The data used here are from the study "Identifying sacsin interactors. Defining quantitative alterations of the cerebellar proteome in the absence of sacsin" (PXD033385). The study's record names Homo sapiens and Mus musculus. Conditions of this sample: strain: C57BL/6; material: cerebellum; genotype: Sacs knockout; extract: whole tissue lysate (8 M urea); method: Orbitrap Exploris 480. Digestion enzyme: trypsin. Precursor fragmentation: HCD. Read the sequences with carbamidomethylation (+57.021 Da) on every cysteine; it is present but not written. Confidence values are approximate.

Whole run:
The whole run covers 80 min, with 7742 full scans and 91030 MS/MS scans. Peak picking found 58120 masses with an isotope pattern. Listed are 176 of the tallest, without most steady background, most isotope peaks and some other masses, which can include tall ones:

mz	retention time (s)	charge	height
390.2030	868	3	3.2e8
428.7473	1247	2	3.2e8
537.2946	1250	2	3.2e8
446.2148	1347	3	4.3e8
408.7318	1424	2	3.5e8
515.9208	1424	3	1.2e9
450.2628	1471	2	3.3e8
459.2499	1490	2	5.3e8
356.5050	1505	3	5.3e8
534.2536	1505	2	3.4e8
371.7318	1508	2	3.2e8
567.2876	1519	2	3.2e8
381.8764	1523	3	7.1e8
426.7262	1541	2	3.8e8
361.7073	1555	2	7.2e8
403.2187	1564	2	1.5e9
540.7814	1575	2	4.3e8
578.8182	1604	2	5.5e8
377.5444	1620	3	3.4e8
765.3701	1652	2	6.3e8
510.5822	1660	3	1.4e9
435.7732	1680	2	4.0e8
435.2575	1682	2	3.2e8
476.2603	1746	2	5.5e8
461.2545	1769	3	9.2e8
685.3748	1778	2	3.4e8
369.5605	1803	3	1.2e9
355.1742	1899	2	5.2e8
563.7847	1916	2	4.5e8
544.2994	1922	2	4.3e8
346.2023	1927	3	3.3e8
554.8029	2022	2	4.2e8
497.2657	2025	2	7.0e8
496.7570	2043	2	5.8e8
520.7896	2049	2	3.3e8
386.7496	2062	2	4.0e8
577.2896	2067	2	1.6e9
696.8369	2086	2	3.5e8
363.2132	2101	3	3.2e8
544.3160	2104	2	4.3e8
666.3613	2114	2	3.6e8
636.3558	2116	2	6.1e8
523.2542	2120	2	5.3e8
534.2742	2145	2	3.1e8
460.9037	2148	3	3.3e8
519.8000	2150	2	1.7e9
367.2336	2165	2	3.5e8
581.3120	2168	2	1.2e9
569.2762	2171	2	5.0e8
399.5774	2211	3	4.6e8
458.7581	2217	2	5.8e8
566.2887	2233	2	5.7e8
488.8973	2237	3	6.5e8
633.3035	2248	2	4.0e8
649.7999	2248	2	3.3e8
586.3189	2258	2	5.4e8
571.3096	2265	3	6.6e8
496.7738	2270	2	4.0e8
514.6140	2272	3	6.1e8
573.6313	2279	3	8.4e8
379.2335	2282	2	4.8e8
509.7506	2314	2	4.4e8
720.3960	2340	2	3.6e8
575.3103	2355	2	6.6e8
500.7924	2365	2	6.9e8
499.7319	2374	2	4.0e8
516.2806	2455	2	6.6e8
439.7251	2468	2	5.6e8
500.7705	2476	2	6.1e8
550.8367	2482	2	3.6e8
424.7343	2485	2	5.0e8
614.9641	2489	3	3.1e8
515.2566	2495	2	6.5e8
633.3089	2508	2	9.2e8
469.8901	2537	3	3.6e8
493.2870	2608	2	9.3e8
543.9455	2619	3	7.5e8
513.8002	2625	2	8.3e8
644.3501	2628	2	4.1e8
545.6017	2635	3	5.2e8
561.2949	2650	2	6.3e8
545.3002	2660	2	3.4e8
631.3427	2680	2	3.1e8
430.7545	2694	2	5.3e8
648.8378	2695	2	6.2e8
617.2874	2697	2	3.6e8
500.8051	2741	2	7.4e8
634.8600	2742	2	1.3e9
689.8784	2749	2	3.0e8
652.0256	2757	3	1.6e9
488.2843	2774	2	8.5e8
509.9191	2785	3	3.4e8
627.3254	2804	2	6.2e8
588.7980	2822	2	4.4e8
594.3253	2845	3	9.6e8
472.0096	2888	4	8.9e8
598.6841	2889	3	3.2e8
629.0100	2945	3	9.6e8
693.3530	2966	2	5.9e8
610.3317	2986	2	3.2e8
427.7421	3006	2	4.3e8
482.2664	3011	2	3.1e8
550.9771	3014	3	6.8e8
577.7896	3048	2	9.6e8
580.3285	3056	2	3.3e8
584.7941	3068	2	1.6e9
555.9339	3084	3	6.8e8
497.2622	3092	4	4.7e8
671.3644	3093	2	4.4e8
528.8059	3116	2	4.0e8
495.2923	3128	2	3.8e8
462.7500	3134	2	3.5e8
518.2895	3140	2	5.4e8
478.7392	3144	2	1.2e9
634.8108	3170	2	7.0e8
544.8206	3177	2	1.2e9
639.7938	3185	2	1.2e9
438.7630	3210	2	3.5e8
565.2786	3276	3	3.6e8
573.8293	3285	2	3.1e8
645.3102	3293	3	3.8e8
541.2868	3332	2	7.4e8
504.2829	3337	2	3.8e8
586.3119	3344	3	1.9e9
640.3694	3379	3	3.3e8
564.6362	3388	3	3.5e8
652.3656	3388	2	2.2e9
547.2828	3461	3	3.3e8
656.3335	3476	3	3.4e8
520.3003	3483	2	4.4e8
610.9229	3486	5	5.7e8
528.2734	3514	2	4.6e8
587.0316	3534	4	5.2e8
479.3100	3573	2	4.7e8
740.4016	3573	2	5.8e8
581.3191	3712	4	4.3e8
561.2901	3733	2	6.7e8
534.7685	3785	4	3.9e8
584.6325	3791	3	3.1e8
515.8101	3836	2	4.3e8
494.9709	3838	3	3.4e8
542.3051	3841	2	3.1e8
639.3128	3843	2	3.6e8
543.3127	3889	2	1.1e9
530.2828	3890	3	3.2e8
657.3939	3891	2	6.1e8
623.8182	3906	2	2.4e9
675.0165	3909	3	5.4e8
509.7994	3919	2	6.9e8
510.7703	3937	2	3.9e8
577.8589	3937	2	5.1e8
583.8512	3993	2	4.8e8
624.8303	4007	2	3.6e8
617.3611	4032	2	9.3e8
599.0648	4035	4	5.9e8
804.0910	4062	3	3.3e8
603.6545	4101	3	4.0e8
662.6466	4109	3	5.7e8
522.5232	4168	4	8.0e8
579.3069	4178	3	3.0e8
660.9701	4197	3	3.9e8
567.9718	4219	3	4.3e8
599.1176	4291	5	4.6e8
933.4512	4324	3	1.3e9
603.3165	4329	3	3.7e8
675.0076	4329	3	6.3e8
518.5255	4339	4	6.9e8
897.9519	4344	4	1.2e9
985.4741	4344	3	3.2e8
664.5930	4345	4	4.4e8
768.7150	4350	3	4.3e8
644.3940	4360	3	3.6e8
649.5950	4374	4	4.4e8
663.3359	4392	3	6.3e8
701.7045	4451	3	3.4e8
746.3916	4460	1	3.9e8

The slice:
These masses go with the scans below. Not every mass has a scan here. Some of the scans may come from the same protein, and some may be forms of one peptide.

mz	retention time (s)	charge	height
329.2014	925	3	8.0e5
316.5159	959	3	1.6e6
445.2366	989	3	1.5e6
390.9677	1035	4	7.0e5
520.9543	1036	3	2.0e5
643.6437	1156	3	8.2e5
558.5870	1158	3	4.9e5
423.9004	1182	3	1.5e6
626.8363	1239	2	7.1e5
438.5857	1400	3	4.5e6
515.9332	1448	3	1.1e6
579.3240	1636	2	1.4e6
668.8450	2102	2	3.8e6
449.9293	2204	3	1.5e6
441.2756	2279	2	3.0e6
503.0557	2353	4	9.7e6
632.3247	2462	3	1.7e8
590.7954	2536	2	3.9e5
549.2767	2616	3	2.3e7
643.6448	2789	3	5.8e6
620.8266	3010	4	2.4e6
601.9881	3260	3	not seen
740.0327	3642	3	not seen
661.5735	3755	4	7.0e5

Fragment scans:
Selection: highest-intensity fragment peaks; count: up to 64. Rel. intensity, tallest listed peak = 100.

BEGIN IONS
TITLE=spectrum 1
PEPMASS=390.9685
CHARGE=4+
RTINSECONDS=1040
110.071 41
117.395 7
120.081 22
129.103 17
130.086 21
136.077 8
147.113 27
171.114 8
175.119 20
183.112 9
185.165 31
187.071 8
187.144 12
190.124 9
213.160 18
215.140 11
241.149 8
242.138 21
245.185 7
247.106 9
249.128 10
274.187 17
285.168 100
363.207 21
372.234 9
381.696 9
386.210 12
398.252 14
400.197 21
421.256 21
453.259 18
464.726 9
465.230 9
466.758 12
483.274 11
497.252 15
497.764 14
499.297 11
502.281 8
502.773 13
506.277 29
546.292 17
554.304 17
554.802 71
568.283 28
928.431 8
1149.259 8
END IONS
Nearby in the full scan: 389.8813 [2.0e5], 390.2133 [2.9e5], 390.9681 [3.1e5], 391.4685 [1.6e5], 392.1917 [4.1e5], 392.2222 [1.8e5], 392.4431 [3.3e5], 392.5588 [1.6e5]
Match: RQPAPPREAHFVR
Match confidence: 0.99
Close rivals: none in contention
Source protein: Large ribosomal subunit protein eL21 (Rpl21, O09167)
What each peak is: {"imm(H)": 110.071, "imm(F)": 120.081, "y1": 175.119, "y2": 274.187, "b2": 285.168, "y3": 421.256, "b4": 453.259, "b8^2": 466.758, "y8-NH3^2": 497.764, "b9^2": 502.281, "y8^2": 506.277, "y9-NH3^2": 546.292, "y9^2": 554.802}

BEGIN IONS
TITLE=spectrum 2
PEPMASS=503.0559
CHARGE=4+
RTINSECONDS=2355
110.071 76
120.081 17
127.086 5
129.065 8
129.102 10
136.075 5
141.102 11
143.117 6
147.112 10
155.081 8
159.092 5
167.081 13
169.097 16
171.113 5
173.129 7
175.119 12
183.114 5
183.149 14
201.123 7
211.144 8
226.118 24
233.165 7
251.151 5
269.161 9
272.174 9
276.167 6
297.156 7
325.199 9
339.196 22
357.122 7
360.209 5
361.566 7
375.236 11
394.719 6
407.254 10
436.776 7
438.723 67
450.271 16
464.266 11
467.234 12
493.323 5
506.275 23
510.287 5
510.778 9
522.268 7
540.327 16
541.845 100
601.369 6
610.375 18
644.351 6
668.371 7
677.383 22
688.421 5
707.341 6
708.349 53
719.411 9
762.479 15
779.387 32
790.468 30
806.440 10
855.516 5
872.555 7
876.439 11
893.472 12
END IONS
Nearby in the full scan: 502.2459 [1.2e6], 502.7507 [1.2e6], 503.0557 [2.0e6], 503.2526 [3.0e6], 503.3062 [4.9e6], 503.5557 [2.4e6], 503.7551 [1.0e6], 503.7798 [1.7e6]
Match: RLQAAHLHPIAIFIRPR
Match confidence: 0.99
Close rivals: none in contention
Source protein: Disks large homolog 4 (Dlg4, Q62108)
What each peak is: {"imm(H)": 110.071, "imm(F)": 120.081, "b2-NH3^2": 127.086, "y1": 175.119, "int(PI-CO)": 183.149, "int(PI)": 211.144, "int(HL)": 251.151, "y2": 272.174, "b6^2": 339.196, "y9^3": 361.566, "y10^3": 407.254, "y7^2": 436.776, "b8^2": 464.266, "y8^2": 493.323, "b5": 540.327, "y9^2": 541.845, "y10^2": 610.375, "b6": 677.383, "y5": 688.421, "a7": 762.479, "b7": 790.468, "y7-NH3": 855.516, "y7": 872.555}
Further peaks fit a co-eluting peptide: AGPAWM(ox)VTR, charge 2, m/z 502.75; its peaks: b2 129.065, b3 226.118, y2 276.167, b4 297.156, y3 375.236, y4 522.268, y5 708.349, y6 779.387, y7 876.439

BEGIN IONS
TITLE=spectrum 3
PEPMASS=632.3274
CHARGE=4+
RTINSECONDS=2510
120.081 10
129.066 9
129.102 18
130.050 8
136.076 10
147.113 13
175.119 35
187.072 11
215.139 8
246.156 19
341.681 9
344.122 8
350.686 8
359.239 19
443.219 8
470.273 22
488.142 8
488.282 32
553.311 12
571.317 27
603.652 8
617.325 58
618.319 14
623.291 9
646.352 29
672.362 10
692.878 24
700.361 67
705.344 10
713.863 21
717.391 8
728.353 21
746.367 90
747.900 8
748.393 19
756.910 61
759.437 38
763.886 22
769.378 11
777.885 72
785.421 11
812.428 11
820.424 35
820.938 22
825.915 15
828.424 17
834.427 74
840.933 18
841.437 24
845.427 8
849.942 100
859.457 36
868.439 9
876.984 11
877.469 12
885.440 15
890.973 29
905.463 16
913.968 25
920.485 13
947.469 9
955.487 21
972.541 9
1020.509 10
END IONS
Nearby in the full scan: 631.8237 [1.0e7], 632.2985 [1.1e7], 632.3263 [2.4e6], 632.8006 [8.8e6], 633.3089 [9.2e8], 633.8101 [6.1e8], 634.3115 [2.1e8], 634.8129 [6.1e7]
Match: LRAETEQGEQQRQLLEEELAR
Match confidence: 0.99
Close rivals: none in contention
Source protein: Plectin (Plec, Q9QXS1)
What each peak is: {"y1": 175.119, "int(GE)": 187.072, "y2": 246.156, "b6-H2O^2": 341.681, "b6^2": 350.686, "y3": 359.239, "b8^2": 443.219, "b4": 470.273, "y4": 488.282, "b5-H2O": 553.311, "b5": 571.317, "y5": 617.325, "y11^2": 692.878, "b6": 700.361, "b12-NH3^2": 705.344, "b12^2": 713.863, "y6-H2O": 728.353, "y6": 746.367, "y12-H2O^2": 747.900, "y12-NH3^2": 748.393, "y12^2": 756.910, "b13-NH3^2": 769.378, "b13^2": 777.885, "y13-H2O^2": 812.428, "b14-NH3^2": 825.915, "b7": 828.424, "b14^2": 834.427, "y14-H2O^2": 840.933, "y7-H2O": 841.437, "y14^2": 849.942, "y7": 859.457, "b8": 885.440, "b15^2": 890.973, "y15-NH3^2": 905.463, "y15^2": 913.968, "b16^2": 955.487, "y8": 972.541, "y17-NH3^2": 1020.509}

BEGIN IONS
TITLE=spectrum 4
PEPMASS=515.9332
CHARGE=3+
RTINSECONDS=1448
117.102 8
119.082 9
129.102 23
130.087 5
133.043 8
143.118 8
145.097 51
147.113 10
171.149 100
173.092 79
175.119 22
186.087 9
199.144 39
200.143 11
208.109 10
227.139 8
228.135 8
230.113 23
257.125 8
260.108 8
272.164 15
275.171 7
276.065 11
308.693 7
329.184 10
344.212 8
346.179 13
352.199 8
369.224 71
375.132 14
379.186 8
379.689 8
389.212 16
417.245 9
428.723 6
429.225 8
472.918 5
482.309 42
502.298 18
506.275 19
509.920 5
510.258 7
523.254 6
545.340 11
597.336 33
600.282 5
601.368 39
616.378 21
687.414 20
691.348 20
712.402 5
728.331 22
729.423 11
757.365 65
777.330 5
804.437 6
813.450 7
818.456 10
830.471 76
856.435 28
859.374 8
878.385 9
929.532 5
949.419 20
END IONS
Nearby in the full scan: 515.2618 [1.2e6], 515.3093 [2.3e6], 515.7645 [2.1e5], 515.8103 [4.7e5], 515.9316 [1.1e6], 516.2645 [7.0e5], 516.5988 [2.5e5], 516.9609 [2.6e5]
Match: ENREAQMAAKLER
Match confidence: 0.90
Close rivals: none in contention
Source protein: Stathmin (Stmn1, P54227)
What each peak is: {"y1": 175.119, "y5^2": 308.693, "y6^2": 344.212, "y3": 417.245, "y12^3": 472.918, "precursor-NH3^3": 510.258, "y4": 545.340, "y5": 616.378, "y6": 687.414, "b6": 728.331, "y7": 818.456, "b7": 859.374}
Further peaks fit a co-eluting peptide: VVTQVINGAK, charge 2, m/z 514.81; its peaks: y1 147.113, b2 199.144, y3 275.171, y4 389.212, y5 502.298, y6 601.368, y7 729.423, y8 830.471

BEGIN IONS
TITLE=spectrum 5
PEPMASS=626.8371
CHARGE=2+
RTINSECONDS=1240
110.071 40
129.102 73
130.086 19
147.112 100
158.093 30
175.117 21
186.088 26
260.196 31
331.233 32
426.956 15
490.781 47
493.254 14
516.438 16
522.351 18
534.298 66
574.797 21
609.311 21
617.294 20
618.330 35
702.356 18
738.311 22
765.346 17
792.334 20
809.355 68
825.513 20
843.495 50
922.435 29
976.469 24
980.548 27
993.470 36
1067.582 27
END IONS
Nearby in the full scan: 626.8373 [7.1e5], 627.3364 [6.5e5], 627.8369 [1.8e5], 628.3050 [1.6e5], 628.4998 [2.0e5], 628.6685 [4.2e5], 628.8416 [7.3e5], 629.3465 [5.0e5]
Match: NASHEQAAIALK
Match confidence: 0.99
Close rivals: none in contention
Source protein: Disks large homolog 4 (Dlg4, Q62108)
What each peak is: {"imm(H)": 110.071, "y1-H2O": 129.102, "y1-NH3": 130.086, "y1": 147.112, "a2": 158.093, "b2": 186.088, "y2": 260.196, "y3": 331.233, "y9^2": 490.781, "y10^2": 534.298, "precursor-NH3^2": 618.330, "b7": 738.311, "b8-NH3": 792.334, "b8": 809.355, "y8": 843.495, "b9": 922.435, "y9": 980.548, "b10": 993.470, "y10": 1067.582}

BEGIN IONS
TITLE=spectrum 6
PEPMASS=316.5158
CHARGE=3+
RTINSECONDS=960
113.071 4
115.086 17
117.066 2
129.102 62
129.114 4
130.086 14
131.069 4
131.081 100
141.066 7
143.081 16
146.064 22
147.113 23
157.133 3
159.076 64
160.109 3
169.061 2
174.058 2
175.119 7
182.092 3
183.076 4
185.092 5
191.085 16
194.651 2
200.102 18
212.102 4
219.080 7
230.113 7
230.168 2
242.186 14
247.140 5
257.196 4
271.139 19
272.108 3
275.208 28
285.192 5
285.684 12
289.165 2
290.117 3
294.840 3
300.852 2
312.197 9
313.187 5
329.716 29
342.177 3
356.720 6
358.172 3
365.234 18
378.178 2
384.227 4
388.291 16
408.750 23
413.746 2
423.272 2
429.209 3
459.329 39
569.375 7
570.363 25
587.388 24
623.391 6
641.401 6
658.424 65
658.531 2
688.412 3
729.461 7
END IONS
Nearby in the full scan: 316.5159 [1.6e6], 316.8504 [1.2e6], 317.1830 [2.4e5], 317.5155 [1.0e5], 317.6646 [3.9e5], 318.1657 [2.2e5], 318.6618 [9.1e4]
Match: MSAAQALKK
Match confidence: 0.99
Close rivals: none in contention
Source protein: Plectin (Plec, Q9QXS1)
What each peak is: {"int(AA-CO)": 115.086, "y1-H2O": 129.102, "y1-NH3": 130.086, "int(SA-CO)": 131.081, "int(SA-H2O)": 141.066, "int(AA)": 143.081, "y1": 147.113, "int(SA)": 159.076, "a2": 191.085, "y3^2": 194.651, "int(AQ)": 200.102, "int(SAA-H2O)": 212.102, "b2": 219.080, "int(SAA)": 230.113, "y4^2": 230.168, "int(LK)": 242.186, "y2-H2O": 257.196, "int(AAQ)": 271.139, "b3-H2O": 272.108, "y2": 275.208, "y5-NH3^2": 285.684, "b3": 290.117, "int(QAL)": 313.187, "y6^2": 329.716, "int(AAQA)": 342.177, "y7-NH3^2": 356.720, "int(SAAQ)": 358.172, "y7^2": 365.234, "y3": 388.291, "y8^2": 408.750, "y4": 459.329, "y5-NH3": 570.363, "y5": 587.388, "y6-NH3": 641.401, "y6": 658.424, "y7": 729.461}

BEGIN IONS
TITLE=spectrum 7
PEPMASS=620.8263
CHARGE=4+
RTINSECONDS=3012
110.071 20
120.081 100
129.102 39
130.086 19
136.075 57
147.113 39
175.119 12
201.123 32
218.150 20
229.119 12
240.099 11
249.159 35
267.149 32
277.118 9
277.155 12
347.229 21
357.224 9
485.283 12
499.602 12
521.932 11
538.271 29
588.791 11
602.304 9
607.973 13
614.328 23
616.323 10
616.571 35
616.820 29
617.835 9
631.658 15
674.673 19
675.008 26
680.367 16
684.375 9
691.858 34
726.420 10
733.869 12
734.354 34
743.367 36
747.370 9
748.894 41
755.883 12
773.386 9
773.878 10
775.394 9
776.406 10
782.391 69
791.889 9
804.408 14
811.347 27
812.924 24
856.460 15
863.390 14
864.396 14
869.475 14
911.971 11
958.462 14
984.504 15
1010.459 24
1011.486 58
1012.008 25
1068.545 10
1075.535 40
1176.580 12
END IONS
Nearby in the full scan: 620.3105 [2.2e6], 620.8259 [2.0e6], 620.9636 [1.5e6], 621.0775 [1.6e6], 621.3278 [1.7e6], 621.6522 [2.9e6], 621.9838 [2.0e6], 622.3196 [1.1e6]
Match: RSIQEELQHLRQSSEAEIQAK
Match confidence: 0.99
Close rivals: none in contention
Source protein: Plectin (Plec, Q9QXS1)
What each peak is: {"imm(H)": 110.071, "y1-H2O": 129.102, "y1-NH3": 130.086, "y1": 147.113, "y2-NH3": 201.123, "y2": 218.150, "b3": 357.224, "b4": 485.283, "y13^3": 499.602, "b15^3": 607.973, "b5": 614.328, "precursor-H2O^4": 616.323, "precursor-NH3^4": 616.571, "precursor-NH3^4 M+1": 616.820, "b10^2": 617.835, "b16^3": 631.658, "b17^3": 674.673, "b17^3 M+1": 675.008, "y12^2": 680.367, "b6": 743.367, "y13^2": 748.894, "y20^3": 775.394, "y14-NH3^2": 804.408, "y14^2": 812.924, "b7": 856.460, "y15^2": 869.475, "b8": 984.504, "b17^2": 1011.486}

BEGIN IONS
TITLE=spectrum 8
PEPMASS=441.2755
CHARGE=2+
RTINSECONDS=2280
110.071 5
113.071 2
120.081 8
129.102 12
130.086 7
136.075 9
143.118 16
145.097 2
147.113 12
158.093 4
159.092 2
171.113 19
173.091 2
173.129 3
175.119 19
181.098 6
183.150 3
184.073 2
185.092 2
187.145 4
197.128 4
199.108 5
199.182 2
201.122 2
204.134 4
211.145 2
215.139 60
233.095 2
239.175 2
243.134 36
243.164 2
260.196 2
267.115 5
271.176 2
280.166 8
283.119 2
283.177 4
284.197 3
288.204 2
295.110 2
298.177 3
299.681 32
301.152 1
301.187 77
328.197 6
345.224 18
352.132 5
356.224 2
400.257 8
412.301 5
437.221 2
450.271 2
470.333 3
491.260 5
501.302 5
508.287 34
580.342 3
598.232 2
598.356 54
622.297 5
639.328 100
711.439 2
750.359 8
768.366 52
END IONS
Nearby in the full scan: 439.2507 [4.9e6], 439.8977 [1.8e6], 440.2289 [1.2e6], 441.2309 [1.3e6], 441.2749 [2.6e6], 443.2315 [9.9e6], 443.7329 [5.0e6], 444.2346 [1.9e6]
Match: LGIPTVPGK
Match confidence: 0.99
Close rivals: none in contention
Source protein: Galectin (Gm49486, E9QAC6)
What each peak is: {"y1-H2O": 129.102, "y1-NH3": 130.086, "a2": 143.118, "y1": 147.113, "b2": 171.113, "y2": 204.134, "int(PTV-H2O)": 280.166, "y3-H2O": 283.177, "b3": 284.197, "int(PTV)": 298.177, "y6^2": 299.681, "y3": 301.187, "y7^2": 356.224, "y4": 400.257, "y5": 501.302, "y6-H2O": 580.342, "y6": 598.356, "y7": 711.439}

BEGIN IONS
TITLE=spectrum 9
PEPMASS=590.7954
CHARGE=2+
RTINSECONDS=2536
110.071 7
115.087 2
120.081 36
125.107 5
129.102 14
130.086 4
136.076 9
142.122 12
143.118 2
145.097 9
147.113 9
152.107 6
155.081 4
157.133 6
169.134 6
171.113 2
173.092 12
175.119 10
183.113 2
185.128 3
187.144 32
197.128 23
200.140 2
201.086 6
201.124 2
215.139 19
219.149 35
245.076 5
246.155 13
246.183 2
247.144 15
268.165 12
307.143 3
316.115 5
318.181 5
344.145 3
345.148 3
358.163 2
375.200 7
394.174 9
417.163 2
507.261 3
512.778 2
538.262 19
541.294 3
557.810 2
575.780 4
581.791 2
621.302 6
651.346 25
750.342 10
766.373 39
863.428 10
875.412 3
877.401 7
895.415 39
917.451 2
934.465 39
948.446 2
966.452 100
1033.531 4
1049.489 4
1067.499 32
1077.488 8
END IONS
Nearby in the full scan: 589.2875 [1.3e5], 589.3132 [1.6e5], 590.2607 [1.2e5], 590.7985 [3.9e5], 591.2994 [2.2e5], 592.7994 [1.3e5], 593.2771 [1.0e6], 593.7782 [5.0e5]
Match: LTAEDLYEAR
Match confidence: 0.99
Close rivals: none in contention
Source protein: Plectin (Plec, Q9QXS1)
What each peak is: {"imm(Y)": 136.076, "int(TA-CO)": 145.097, "int(TA-H2O)": 155.081, "int(TA)": 173.092, "y1": 175.119, "a2": 187.144, "b2-H2O": 197.128, "int(AE)": 201.086, "b2": 215.139, "int(ED)": 245.076, "y2": 246.155, "b3-H2O": 268.165, "int(AED)": 316.115, "int(EDL)": 358.163, "y3": 375.200, "int(TAED)": 417.163, "y4": 538.262, "precursor-H2O^2": 581.791, "y5": 651.346, "y6": 766.373, "y7-H2O": 877.401, "y7": 895.415, "y8-H2O": 948.446, "y8": 966.452, "y9-H2O": 1049.489, "y9": 1067.499}

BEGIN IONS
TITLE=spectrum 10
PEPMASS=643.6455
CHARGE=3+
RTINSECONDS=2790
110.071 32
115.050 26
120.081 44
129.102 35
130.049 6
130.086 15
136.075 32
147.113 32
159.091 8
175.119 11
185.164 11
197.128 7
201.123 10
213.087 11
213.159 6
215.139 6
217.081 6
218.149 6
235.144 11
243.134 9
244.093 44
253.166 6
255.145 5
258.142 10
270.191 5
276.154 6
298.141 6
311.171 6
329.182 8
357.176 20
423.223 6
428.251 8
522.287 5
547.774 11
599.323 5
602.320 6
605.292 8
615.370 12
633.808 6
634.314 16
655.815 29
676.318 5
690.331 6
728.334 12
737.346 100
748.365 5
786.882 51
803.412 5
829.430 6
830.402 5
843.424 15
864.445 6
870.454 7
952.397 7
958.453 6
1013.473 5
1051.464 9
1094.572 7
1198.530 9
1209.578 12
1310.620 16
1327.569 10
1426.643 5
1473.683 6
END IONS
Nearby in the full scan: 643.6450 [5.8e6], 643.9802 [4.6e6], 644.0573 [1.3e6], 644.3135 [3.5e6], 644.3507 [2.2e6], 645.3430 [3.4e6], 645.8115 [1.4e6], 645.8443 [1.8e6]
Match: GGELVYTDTEARDVFEK
Match confidence: 0.99
Close rivals: none in contention
Source protein: Plectin (Plec, Q9QXS1)
What each peak is: {"b2": 115.050, "imm(F)": 120.081, "y1-H2O": 129.102, "y1-NH3": 130.086, "imm(Y)": 136.075, "y1": 147.113, "int(LV-CO)": 185.164, "int(LV)": 213.159, "int(EL-CO)": 215.139, "int(TD)": 217.081, "int(EL)": 243.134, "b3": 244.093, "y2-H2O": 258.142, "y2": 276.154, "a4": 329.182, "b4": 357.176, "y3": 423.223, "y4": 522.287, "y9^2": 547.774, "y10^2": 605.292, "y11^2": 655.815, "y12-H2O^2": 728.334, "y12^2": 737.346, "y13^2": 786.882, "y14^2": 843.424, "y10": 1209.578, "y11": 1310.620, "y12": 1473.683}

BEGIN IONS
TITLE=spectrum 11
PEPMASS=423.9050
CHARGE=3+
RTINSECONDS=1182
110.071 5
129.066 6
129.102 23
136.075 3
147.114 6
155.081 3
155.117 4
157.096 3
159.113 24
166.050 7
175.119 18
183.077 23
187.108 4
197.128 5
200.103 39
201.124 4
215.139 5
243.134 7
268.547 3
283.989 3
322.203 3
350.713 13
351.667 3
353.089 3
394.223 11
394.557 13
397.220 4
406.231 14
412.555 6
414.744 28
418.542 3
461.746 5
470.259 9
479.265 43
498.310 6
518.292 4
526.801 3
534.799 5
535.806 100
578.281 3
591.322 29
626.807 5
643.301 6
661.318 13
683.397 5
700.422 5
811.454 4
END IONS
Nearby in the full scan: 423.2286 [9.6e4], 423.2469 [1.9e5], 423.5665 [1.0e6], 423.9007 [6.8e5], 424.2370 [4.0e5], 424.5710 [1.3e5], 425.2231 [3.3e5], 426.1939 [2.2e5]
Match: AQLEQGGAALRR
Match confidence: 0.99
Close rivals: none in contention
Source protein: Coiled-coil and C2 domain-containing protein 1A (Cc2d1a, Q8K1A6)
What each peak is: {"int(GA)": 129.066, "y1": 175.119, "b2-NH3": 183.077, "b2": 200.103, "int(LE-CO)": 215.139, "int(LE)": 243.134, "y6^2": 322.203, "y7^2": 350.713, "y8-NH3^2": 406.231, "y8^2": 414.744, "y9-H2O^2": 470.259, "y9^2": 479.265, "y4-NH3": 498.310, "y10-H2O^2": 526.801, "y10^2": 535.806, "y11-NH3^2": 591.322, "y7-NH3": 683.397, "y7": 700.422, "y8-NH3": 811.454}

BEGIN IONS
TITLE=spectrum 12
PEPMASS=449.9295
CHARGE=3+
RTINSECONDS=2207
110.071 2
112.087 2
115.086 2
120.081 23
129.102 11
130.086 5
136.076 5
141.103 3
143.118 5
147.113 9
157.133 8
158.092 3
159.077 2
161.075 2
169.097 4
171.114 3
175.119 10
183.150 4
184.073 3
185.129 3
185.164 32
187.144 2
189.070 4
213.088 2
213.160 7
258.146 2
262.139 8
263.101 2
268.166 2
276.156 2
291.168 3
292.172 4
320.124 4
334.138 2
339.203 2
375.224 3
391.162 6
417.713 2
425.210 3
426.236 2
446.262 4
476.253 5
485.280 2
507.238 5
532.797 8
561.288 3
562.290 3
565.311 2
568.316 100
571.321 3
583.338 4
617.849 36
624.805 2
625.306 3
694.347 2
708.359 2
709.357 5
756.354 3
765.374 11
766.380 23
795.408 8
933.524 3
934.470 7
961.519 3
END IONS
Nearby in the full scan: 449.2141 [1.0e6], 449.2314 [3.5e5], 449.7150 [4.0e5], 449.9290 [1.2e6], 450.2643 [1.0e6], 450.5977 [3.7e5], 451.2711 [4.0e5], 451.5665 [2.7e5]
Match: LVAIRTEYNLR
Match confidence: 0.99
Close rivals: none in contention
Source protein: Plectin (Plec, Q9QXS1)
What each peak is: {"imm(R-NH3)": 112.087, "imm(Y)": 136.076, "int(VA-CO)": 143.118, "int(AI-CO)": 157.133, "y1-NH3": 158.092, "int(VA)": 171.114, "y1": 175.119, "int(AI)": 185.129, "a2": 185.164, "b2": 213.160, "y7^2": 476.253, "y8^2": 532.797, "y4": 565.311, "y9^2": 568.316, "y10^2": 617.849, "y5": 694.347, "y6": 795.408, "y7-NH3": 934.470}
Further peaks fit a co-eluting peptide: MGFDAIDK, charge 2, m/z 448.71; its peaks: y1 147.113, b2 189.070, y2 262.139, y3 375.224, y4 446.262, y5 561.288, y6 708.359, y7 765.374

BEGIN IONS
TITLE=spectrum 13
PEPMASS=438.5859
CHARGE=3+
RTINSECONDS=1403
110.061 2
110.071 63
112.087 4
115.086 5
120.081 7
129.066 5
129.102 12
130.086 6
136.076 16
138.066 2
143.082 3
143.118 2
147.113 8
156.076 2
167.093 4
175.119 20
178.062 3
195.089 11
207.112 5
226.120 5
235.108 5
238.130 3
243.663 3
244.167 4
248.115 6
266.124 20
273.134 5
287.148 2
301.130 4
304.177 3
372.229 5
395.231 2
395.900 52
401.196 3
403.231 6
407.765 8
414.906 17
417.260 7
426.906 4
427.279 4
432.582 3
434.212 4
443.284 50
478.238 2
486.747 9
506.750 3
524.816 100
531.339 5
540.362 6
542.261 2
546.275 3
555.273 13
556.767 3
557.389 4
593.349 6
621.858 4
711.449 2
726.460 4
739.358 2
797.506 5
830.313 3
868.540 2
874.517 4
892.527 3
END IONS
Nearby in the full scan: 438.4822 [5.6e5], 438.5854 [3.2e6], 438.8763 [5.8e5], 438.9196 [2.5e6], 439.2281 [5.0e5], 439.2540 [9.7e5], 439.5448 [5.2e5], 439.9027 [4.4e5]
Match: AGHYAASVIIRR
Match confidence: 0.99
Close rivals: none in contention
Source protein: Adenosine kinase (Adk, P55264)
What each peak is: {"imm(H)": 110.071, "imm(R-NH3)": 112.087, "int(AA-CO)": 115.086, "b2": 129.066, "imm(Y)": 136.076, "int(AA)": 143.082, "int(GH-CO)": 167.093, "y1": 175.119, "int(GH)": 195.089, "int(YA-CO)": 207.112, "int(YA)": 235.108, "a3": 238.130, "b3-H2O": 248.115, "b3": 266.124, "int(HY-CO)": 273.134, "int(HY)": 301.130, "y10^3": 395.900, "y7^2": 407.765, "y11^3": 414.906, "y3-NH3": 427.279, "precursor-H2O^3": 432.582, "y8^2": 443.284, "y9^2": 524.816, "y4-NH3": 540.362, "y4": 557.389, "y10^2": 593.349, "y11^2": 621.858, "y6-NH3": 726.460, "b8-H2O": 739.358, "y7-NH3": 797.506, "y8-NH3": 868.540}

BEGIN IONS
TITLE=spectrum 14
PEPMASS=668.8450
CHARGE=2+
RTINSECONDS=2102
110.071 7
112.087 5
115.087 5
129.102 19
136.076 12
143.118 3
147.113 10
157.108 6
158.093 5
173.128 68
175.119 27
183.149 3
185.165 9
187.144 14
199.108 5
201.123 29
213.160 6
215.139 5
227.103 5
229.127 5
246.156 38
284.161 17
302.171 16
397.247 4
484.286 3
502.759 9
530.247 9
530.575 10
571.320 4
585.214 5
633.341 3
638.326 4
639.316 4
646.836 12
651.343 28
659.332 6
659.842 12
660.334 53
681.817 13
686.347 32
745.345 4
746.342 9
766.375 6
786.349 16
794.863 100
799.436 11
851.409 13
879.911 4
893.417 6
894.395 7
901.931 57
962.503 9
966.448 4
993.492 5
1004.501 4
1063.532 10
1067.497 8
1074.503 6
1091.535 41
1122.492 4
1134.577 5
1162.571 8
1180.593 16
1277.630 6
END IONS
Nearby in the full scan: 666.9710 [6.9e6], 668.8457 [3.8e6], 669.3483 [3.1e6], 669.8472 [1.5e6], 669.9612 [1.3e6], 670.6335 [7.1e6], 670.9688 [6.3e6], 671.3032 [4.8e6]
Relative to scan 9, this peptide measures about 156.10 Da heavier. Recurring here: that scan's y1, y2, y5, y6, y8 and y9.
Match: RLTAEDLYEAR
Match confidence: 0.99
Close rivals: none in contention
Source protein: Plectin (Plec, Q9QXS1)
What each peak is: {"imm(R-NH3)": 112.087, "imm(Y)": 136.076, "y1-H2O": 157.108, "y1-NH3": 158.093, "y1": 175.119, "y2-NH3": 229.127, "y2": 246.156, "b5": 571.320, "y5-H2O": 633.341, "y5": 651.343, "precursor-H2O^2": 659.842, "precursor-NH3^2": 660.334, "b6": 686.347, "y6": 766.375, "b7": 799.436, "b8": 962.503, "y8": 966.448, "y9": 1067.497, "b9-NH3": 1074.503, "b9": 1091.535, "a10": 1134.577, "b10": 1162.571, "y10": 1180.593}

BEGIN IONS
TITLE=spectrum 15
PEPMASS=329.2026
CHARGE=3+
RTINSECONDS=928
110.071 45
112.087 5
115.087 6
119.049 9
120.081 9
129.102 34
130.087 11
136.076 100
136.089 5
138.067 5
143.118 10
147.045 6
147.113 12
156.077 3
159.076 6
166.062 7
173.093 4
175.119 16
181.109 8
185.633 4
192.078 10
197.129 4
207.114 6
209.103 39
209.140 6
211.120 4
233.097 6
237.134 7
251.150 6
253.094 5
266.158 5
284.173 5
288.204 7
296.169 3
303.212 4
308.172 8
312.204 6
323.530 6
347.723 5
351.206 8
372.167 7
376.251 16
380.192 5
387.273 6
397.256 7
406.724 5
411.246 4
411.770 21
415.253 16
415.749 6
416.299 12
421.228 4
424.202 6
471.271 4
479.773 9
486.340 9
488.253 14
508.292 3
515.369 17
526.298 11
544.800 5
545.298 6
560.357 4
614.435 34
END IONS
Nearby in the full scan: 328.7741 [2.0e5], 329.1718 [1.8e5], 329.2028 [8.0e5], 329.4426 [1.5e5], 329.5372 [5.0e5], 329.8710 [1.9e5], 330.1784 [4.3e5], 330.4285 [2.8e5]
Match: YAHVVLRK
Match confidence: 0.99
Close rivals: none in contention
Source protein: Small ribosomal subunit protein uS13 (Rps18, P62270)
What each peak is: {"imm(H)": 110.071, "imm(R-NH3)": 112.087, "y1-H2O": 129.102, "y1-NH3": 130.087, "imm(Y)": 136.076, "y1": 147.113, "int(AH-CO)": 181.109, "a2": 207.114, "int(AH)": 209.103, "int(HV-CO)": 209.140, "int(HV)": 237.134, "y2": 303.212, "int(AHV)": 308.172, "precursor-NH3^3": 323.530, "b3": 372.167, "y6^2": 376.251, "b7-H2O^2": 411.246, "y7^2": 411.770, "y3": 416.299, "y4": 515.369, "y5": 614.435}

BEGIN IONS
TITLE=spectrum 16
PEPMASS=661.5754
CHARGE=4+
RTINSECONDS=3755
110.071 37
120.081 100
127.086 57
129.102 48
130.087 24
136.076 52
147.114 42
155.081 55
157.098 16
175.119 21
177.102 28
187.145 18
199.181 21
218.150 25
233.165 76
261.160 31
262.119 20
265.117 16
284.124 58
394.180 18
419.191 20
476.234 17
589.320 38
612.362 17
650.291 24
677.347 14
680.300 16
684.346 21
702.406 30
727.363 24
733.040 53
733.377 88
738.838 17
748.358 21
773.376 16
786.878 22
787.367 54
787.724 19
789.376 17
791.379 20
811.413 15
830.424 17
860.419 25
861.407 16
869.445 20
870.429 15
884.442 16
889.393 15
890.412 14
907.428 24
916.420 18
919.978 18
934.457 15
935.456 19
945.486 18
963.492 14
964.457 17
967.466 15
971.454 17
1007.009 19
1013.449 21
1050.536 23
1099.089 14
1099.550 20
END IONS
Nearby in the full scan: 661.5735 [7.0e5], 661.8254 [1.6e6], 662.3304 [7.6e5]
Match: GPEYPSSSTSHRLDALDQLLEEAK
Match confidence: 0.99
Close rivals: none in contention
Source protein: ADP-ribosylation factor-binding protein GGA3 (Gga3, Q8BMI3)
What each peak is: {"imm(H)": 110.071, "a2": 127.086, "y1-H2O": 129.102, "y1-NH3": 130.087, "imm(Y)": 136.076, "y1": 147.114, "b2": 155.081, "y2": 218.150, "b3": 284.124, "y4": 476.234, "y5": 589.320, "y6": 702.406, "y20^3": 733.040, "y20^3 M+1": 733.377, "y22^3": 830.424, "y15^2": 869.445, "b17^2": 907.428, "y16^2": 919.978, "y8": 945.486, "y17^2": 963.492, "b18^2": 971.454, "y18^2": 1007.009, "y19^2": 1050.536}

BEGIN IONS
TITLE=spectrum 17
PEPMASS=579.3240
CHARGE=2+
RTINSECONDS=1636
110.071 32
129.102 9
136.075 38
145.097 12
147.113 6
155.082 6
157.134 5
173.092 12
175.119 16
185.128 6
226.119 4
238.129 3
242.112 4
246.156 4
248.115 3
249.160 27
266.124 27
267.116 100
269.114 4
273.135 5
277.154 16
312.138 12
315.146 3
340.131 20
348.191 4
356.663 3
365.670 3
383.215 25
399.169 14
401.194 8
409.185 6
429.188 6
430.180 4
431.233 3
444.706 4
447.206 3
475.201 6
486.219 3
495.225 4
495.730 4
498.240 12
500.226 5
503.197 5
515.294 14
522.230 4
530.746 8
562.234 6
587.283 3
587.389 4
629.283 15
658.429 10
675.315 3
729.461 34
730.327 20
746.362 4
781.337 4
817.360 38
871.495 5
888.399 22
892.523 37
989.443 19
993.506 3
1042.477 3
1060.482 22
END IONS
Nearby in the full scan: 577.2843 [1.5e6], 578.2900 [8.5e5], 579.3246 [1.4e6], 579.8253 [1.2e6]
Compared with scan 13, this peptide measures about 156.10 Da lighter. Recurring here: scan 13's b3 and y1. Shifted by that mass, divided by the ion's charge: scan 13's y10^2 to 515.294 (y9^2 here).
Match: AGHYAASVIIR
Match confidence: 0.99
Close rivals: none in contention
Source protein: Adenosine kinase (Adk, P55264)
What each peak is: {"imm(H)": 110.071, "imm(Y)": 136.075, "y1": 175.119, "a3": 238.129, "b3-H2O": 248.115, "b3": 266.124, "a4": 401.194, "b4": 429.188, "b5": 500.226, "y9^2": 515.294, "y5": 587.389, "y6": 658.429, "y7": 729.461, "y8": 892.523}

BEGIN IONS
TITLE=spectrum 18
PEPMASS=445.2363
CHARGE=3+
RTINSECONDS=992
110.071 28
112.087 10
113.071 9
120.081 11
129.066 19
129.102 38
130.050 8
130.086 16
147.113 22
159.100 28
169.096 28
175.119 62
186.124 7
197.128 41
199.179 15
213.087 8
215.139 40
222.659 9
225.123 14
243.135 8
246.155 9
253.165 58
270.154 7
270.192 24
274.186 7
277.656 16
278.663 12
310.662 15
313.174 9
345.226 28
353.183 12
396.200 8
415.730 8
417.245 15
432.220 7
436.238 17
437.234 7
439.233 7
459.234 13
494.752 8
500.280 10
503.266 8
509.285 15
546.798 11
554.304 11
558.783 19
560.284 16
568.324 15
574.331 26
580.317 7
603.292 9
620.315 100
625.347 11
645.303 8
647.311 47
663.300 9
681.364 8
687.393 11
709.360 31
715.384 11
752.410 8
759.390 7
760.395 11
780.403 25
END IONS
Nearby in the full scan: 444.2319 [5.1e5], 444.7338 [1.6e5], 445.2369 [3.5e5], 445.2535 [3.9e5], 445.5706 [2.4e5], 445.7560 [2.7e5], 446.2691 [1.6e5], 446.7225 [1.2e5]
Match: (pyro)-QRQLAEAHAQAK
Match confidence: 0.99
Close rivals: none in contention
Source protein: Plectin (Plec, Q9QXS1)
What each peak is: {"imm(H)": 110.071, "imm(R-NH3)": 112.087, "y1-H2O": 129.102, "y1-NH3": 130.086, "y1": 147.113, "y5^2": 277.656, "y6^2": 313.174, "b3": 396.200, "y4": 417.245, "precursor-H2O^3": 439.233, "b8^2": 459.234, "b9^2": 494.752, "b4": 509.285, "y5": 554.304, "b10^2": 558.783, "b5": 580.317, "y6": 625.347, "a6": 681.364, "b6": 709.360, "a7": 752.410, "b7": 780.403}

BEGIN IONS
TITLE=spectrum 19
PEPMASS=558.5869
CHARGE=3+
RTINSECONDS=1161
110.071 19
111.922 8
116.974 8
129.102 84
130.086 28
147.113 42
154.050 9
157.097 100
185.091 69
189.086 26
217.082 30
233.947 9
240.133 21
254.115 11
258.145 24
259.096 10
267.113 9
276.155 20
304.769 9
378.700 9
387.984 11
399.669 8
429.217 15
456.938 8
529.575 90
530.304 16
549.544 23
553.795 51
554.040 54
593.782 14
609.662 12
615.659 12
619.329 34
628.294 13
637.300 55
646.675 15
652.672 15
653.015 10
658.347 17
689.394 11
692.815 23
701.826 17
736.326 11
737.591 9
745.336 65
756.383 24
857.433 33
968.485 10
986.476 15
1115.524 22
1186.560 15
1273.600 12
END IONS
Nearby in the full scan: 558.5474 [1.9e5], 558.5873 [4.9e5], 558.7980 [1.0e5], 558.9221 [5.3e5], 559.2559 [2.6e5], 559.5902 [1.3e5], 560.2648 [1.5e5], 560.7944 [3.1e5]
Match: SPSESAEETHTLEEK
Match confidence: 0.99
Close rivals: none in contention
Source protein: Ran-binding protein 3 (Ranbp3, Q9CT10)
What each peak is: {"imm(H)": 110.071, "y1-H2O": 129.102, "y1-NH3": 130.086, "y1": 147.113, "a2": 157.097, "b2": 185.091, "int(SE-CO)": 189.086, "int(SE)": 217.082, "b3-H2O": 254.115, "y2-H2O": 258.145, "y2": 276.155, "y6^2": 378.700, "y7^2": 429.217, "y14^3": 529.575, "y10^2": 593.782, "y5": 619.329, "y11-H2O^2": 628.294, "y11^2": 637.300, "y12-H2O^2": 692.815, "y12^2": 701.826, "y13-H2O^2": 736.326, "y13^2": 745.336, "y6": 756.383, "y7": 857.433, "y8": 986.476, "y9": 1115.524, "y10": 1186.560, "y11": 1273.600}

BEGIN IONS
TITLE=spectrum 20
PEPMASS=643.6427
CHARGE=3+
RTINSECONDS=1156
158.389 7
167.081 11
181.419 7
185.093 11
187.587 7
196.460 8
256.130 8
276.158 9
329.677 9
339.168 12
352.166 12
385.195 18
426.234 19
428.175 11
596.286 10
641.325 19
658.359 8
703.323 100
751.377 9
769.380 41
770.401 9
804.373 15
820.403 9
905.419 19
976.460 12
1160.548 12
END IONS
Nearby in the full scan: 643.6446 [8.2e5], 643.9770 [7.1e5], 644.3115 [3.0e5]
Match: TPVQSQQPSATTPSGADEK
Match confidence: 0.90
Close rivals: none in contention
Source protein: 26S proteasome non-ATPase regulatory subunit 2 (Psmd2, Q8VDM4)
What each peak is: {"int(PS-H2O)": 167.081, "int(PS)": 185.093, "int(PSA)": 256.130, "y2": 276.158, "y7^2": 352.166, "b4": 426.234, "int(PSGAD)": 428.175, "b6": 641.325, "y7": 703.323, "b7-H2O": 751.377, "b7": 769.380, "y8": 804.373, "y9": 905.419, "y10": 976.460, "y12": 1160.548}

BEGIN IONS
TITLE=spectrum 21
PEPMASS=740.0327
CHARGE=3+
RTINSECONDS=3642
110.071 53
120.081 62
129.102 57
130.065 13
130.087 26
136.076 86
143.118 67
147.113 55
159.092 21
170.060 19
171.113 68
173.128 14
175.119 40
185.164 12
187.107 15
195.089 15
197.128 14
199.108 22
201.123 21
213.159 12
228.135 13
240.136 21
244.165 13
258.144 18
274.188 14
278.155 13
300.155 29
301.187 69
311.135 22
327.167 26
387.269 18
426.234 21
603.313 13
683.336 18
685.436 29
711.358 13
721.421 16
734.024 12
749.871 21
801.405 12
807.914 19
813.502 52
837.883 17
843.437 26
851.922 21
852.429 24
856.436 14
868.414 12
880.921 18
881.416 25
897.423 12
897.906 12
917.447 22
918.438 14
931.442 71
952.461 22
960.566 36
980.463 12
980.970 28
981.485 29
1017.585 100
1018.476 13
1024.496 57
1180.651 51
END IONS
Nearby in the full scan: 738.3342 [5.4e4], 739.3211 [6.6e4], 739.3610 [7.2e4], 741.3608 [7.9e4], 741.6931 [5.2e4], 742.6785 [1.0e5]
Match: GLSVTFDGKREDYFPDLMK
Match confidence: 0.90
Close rivals: none in contention
Source protein: Actin-histidine N-methyltransferase (Setd3, Q91WC0)
What each peak is: {"imm(F)": 120.081, "y1-H2O": 129.102, "y1-NH3": 130.087, "imm(Y)": 136.076, "a2": 143.118, "y1": 147.113, "b2": 171.113, "b3-H2O": 240.136, "b3": 258.144, "y2": 278.155, "y5": 603.313, "y17^3": 683.336, "precursor-H2O^3": 734.024, "y12^2": 749.871, "y14^2": 880.921, "y14^2 M+1": 881.416, "y15^2": 931.442, "y16^2": 980.970, "y17^2": 1024.496}
Further peaks fit a co-eluting peptide: LGEYGFQNAILVR, charge 2, m/z 740.40; its peaks: y1 175.119, y2 274.188, b3 300.155, y3 387.269, y6 685.436, y8 960.566, y9 1017.585, y10 1180.651

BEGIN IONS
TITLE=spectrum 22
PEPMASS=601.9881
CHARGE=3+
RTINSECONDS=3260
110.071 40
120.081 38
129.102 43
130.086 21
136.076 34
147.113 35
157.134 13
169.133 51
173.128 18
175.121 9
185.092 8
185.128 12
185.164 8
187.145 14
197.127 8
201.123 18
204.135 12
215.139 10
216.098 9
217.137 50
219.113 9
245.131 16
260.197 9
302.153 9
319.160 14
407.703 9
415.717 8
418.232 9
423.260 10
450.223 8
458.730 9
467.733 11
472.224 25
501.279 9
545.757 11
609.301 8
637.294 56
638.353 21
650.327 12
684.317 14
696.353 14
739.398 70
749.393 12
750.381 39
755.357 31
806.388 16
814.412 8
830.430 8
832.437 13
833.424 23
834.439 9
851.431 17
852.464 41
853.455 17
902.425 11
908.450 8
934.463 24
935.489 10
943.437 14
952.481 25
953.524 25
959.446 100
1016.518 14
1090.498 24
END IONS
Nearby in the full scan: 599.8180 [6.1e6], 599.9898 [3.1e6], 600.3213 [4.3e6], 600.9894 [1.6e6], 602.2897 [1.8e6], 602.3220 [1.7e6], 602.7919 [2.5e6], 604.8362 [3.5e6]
Match: TRYSELTTLTSQYIK
Match confidence: 0.99
Close rivals: none in contention
Source protein: Plectin (Plec, Q9QXS1)
What each peak is: {"y1-H2O": 129.102, "y1-NH3": 130.086, "imm(Y)": 136.076, "y1": 147.113, "y2": 260.197, "y7-NH3^2": 418.232, "y3": 423.260, "b8-H2O^2": 467.733, "a5": 609.301, "b5": 637.294, "y5": 638.353, "y6": 739.398, "b6": 750.381, "b7-H2O": 833.424, "b7": 851.431, "b8-H2O": 934.463, "b8": 952.481, "y8": 953.524}

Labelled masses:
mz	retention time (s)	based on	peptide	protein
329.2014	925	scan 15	YAHVVLRK	Rps18
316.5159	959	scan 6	MSAAQALKK	Plec
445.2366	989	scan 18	(pyro)-QRQLAEAHAQAK	Plec
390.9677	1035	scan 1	RQPAPPREAHFVR	Rpl21
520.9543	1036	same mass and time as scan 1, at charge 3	RQPAPPREAHFVR	Rpl21
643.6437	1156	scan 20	TPVQSQQPSATTPSGADEK	Psmd2
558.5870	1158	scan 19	SPSESAEETHTLEEK	Ranbp3
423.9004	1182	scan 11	AQLEQGGAALRR	Cc2d1a
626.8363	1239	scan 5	NASHEQAAIALK	Dlg4
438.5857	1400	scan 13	AGHYAASVIIRR	Adk
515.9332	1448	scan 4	ENREAQMAAKLER	Stmn1
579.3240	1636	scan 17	AGHYAASVIIR	Adk
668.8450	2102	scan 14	RLTAEDLYEAR	Plec
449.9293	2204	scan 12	LVAIRTEYNLR	Plec
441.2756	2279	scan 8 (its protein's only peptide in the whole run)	LGIPTVPGK	Galectin (E9QAC6) (rests on one peptide)
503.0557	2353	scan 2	RLQAAHLHPIAIFIRPR	Dlg4
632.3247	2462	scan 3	LRAETEQGEQQRQLLEEELAR	Plec
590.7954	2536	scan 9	LTAEDLYEAR	Plec
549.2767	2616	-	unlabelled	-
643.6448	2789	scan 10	GGELVYTDTEARDVFEK	Plec
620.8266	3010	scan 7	RSIQEELQHLRQSSEAEIQAK	Plec
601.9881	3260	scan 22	TRYSELTTLTSQYIK	Plec
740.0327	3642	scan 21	GLSVTFDGKREDYFPDLMK	Setd3
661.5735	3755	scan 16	GPEYPSSSTSHRLDALDQLLEEAK	Gga3

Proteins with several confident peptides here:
- Scans 2 and 5: 2 peptides of Disks large homolog 4 (Dlg4, Q62108). These scans cover residues 369-380 and 637-653 of its 724 residues.
- Scans 3, 6, 7, 9, 10, 12, 14, 18 and 22: 9 peptides of Plectin (Plec, Q9QXS1). These scans cover residues 629-639, 1466-1480, 1517-1528, 1561-1581, 1863-1883, 3035-3051, 3790-3800 and 4512-4520 of its 4691 residues.
- Scans 13 and 17: 2 peptides of Adenosine kinase (Adk, P55264). These scans cover residues 338-349 of its 361 residues.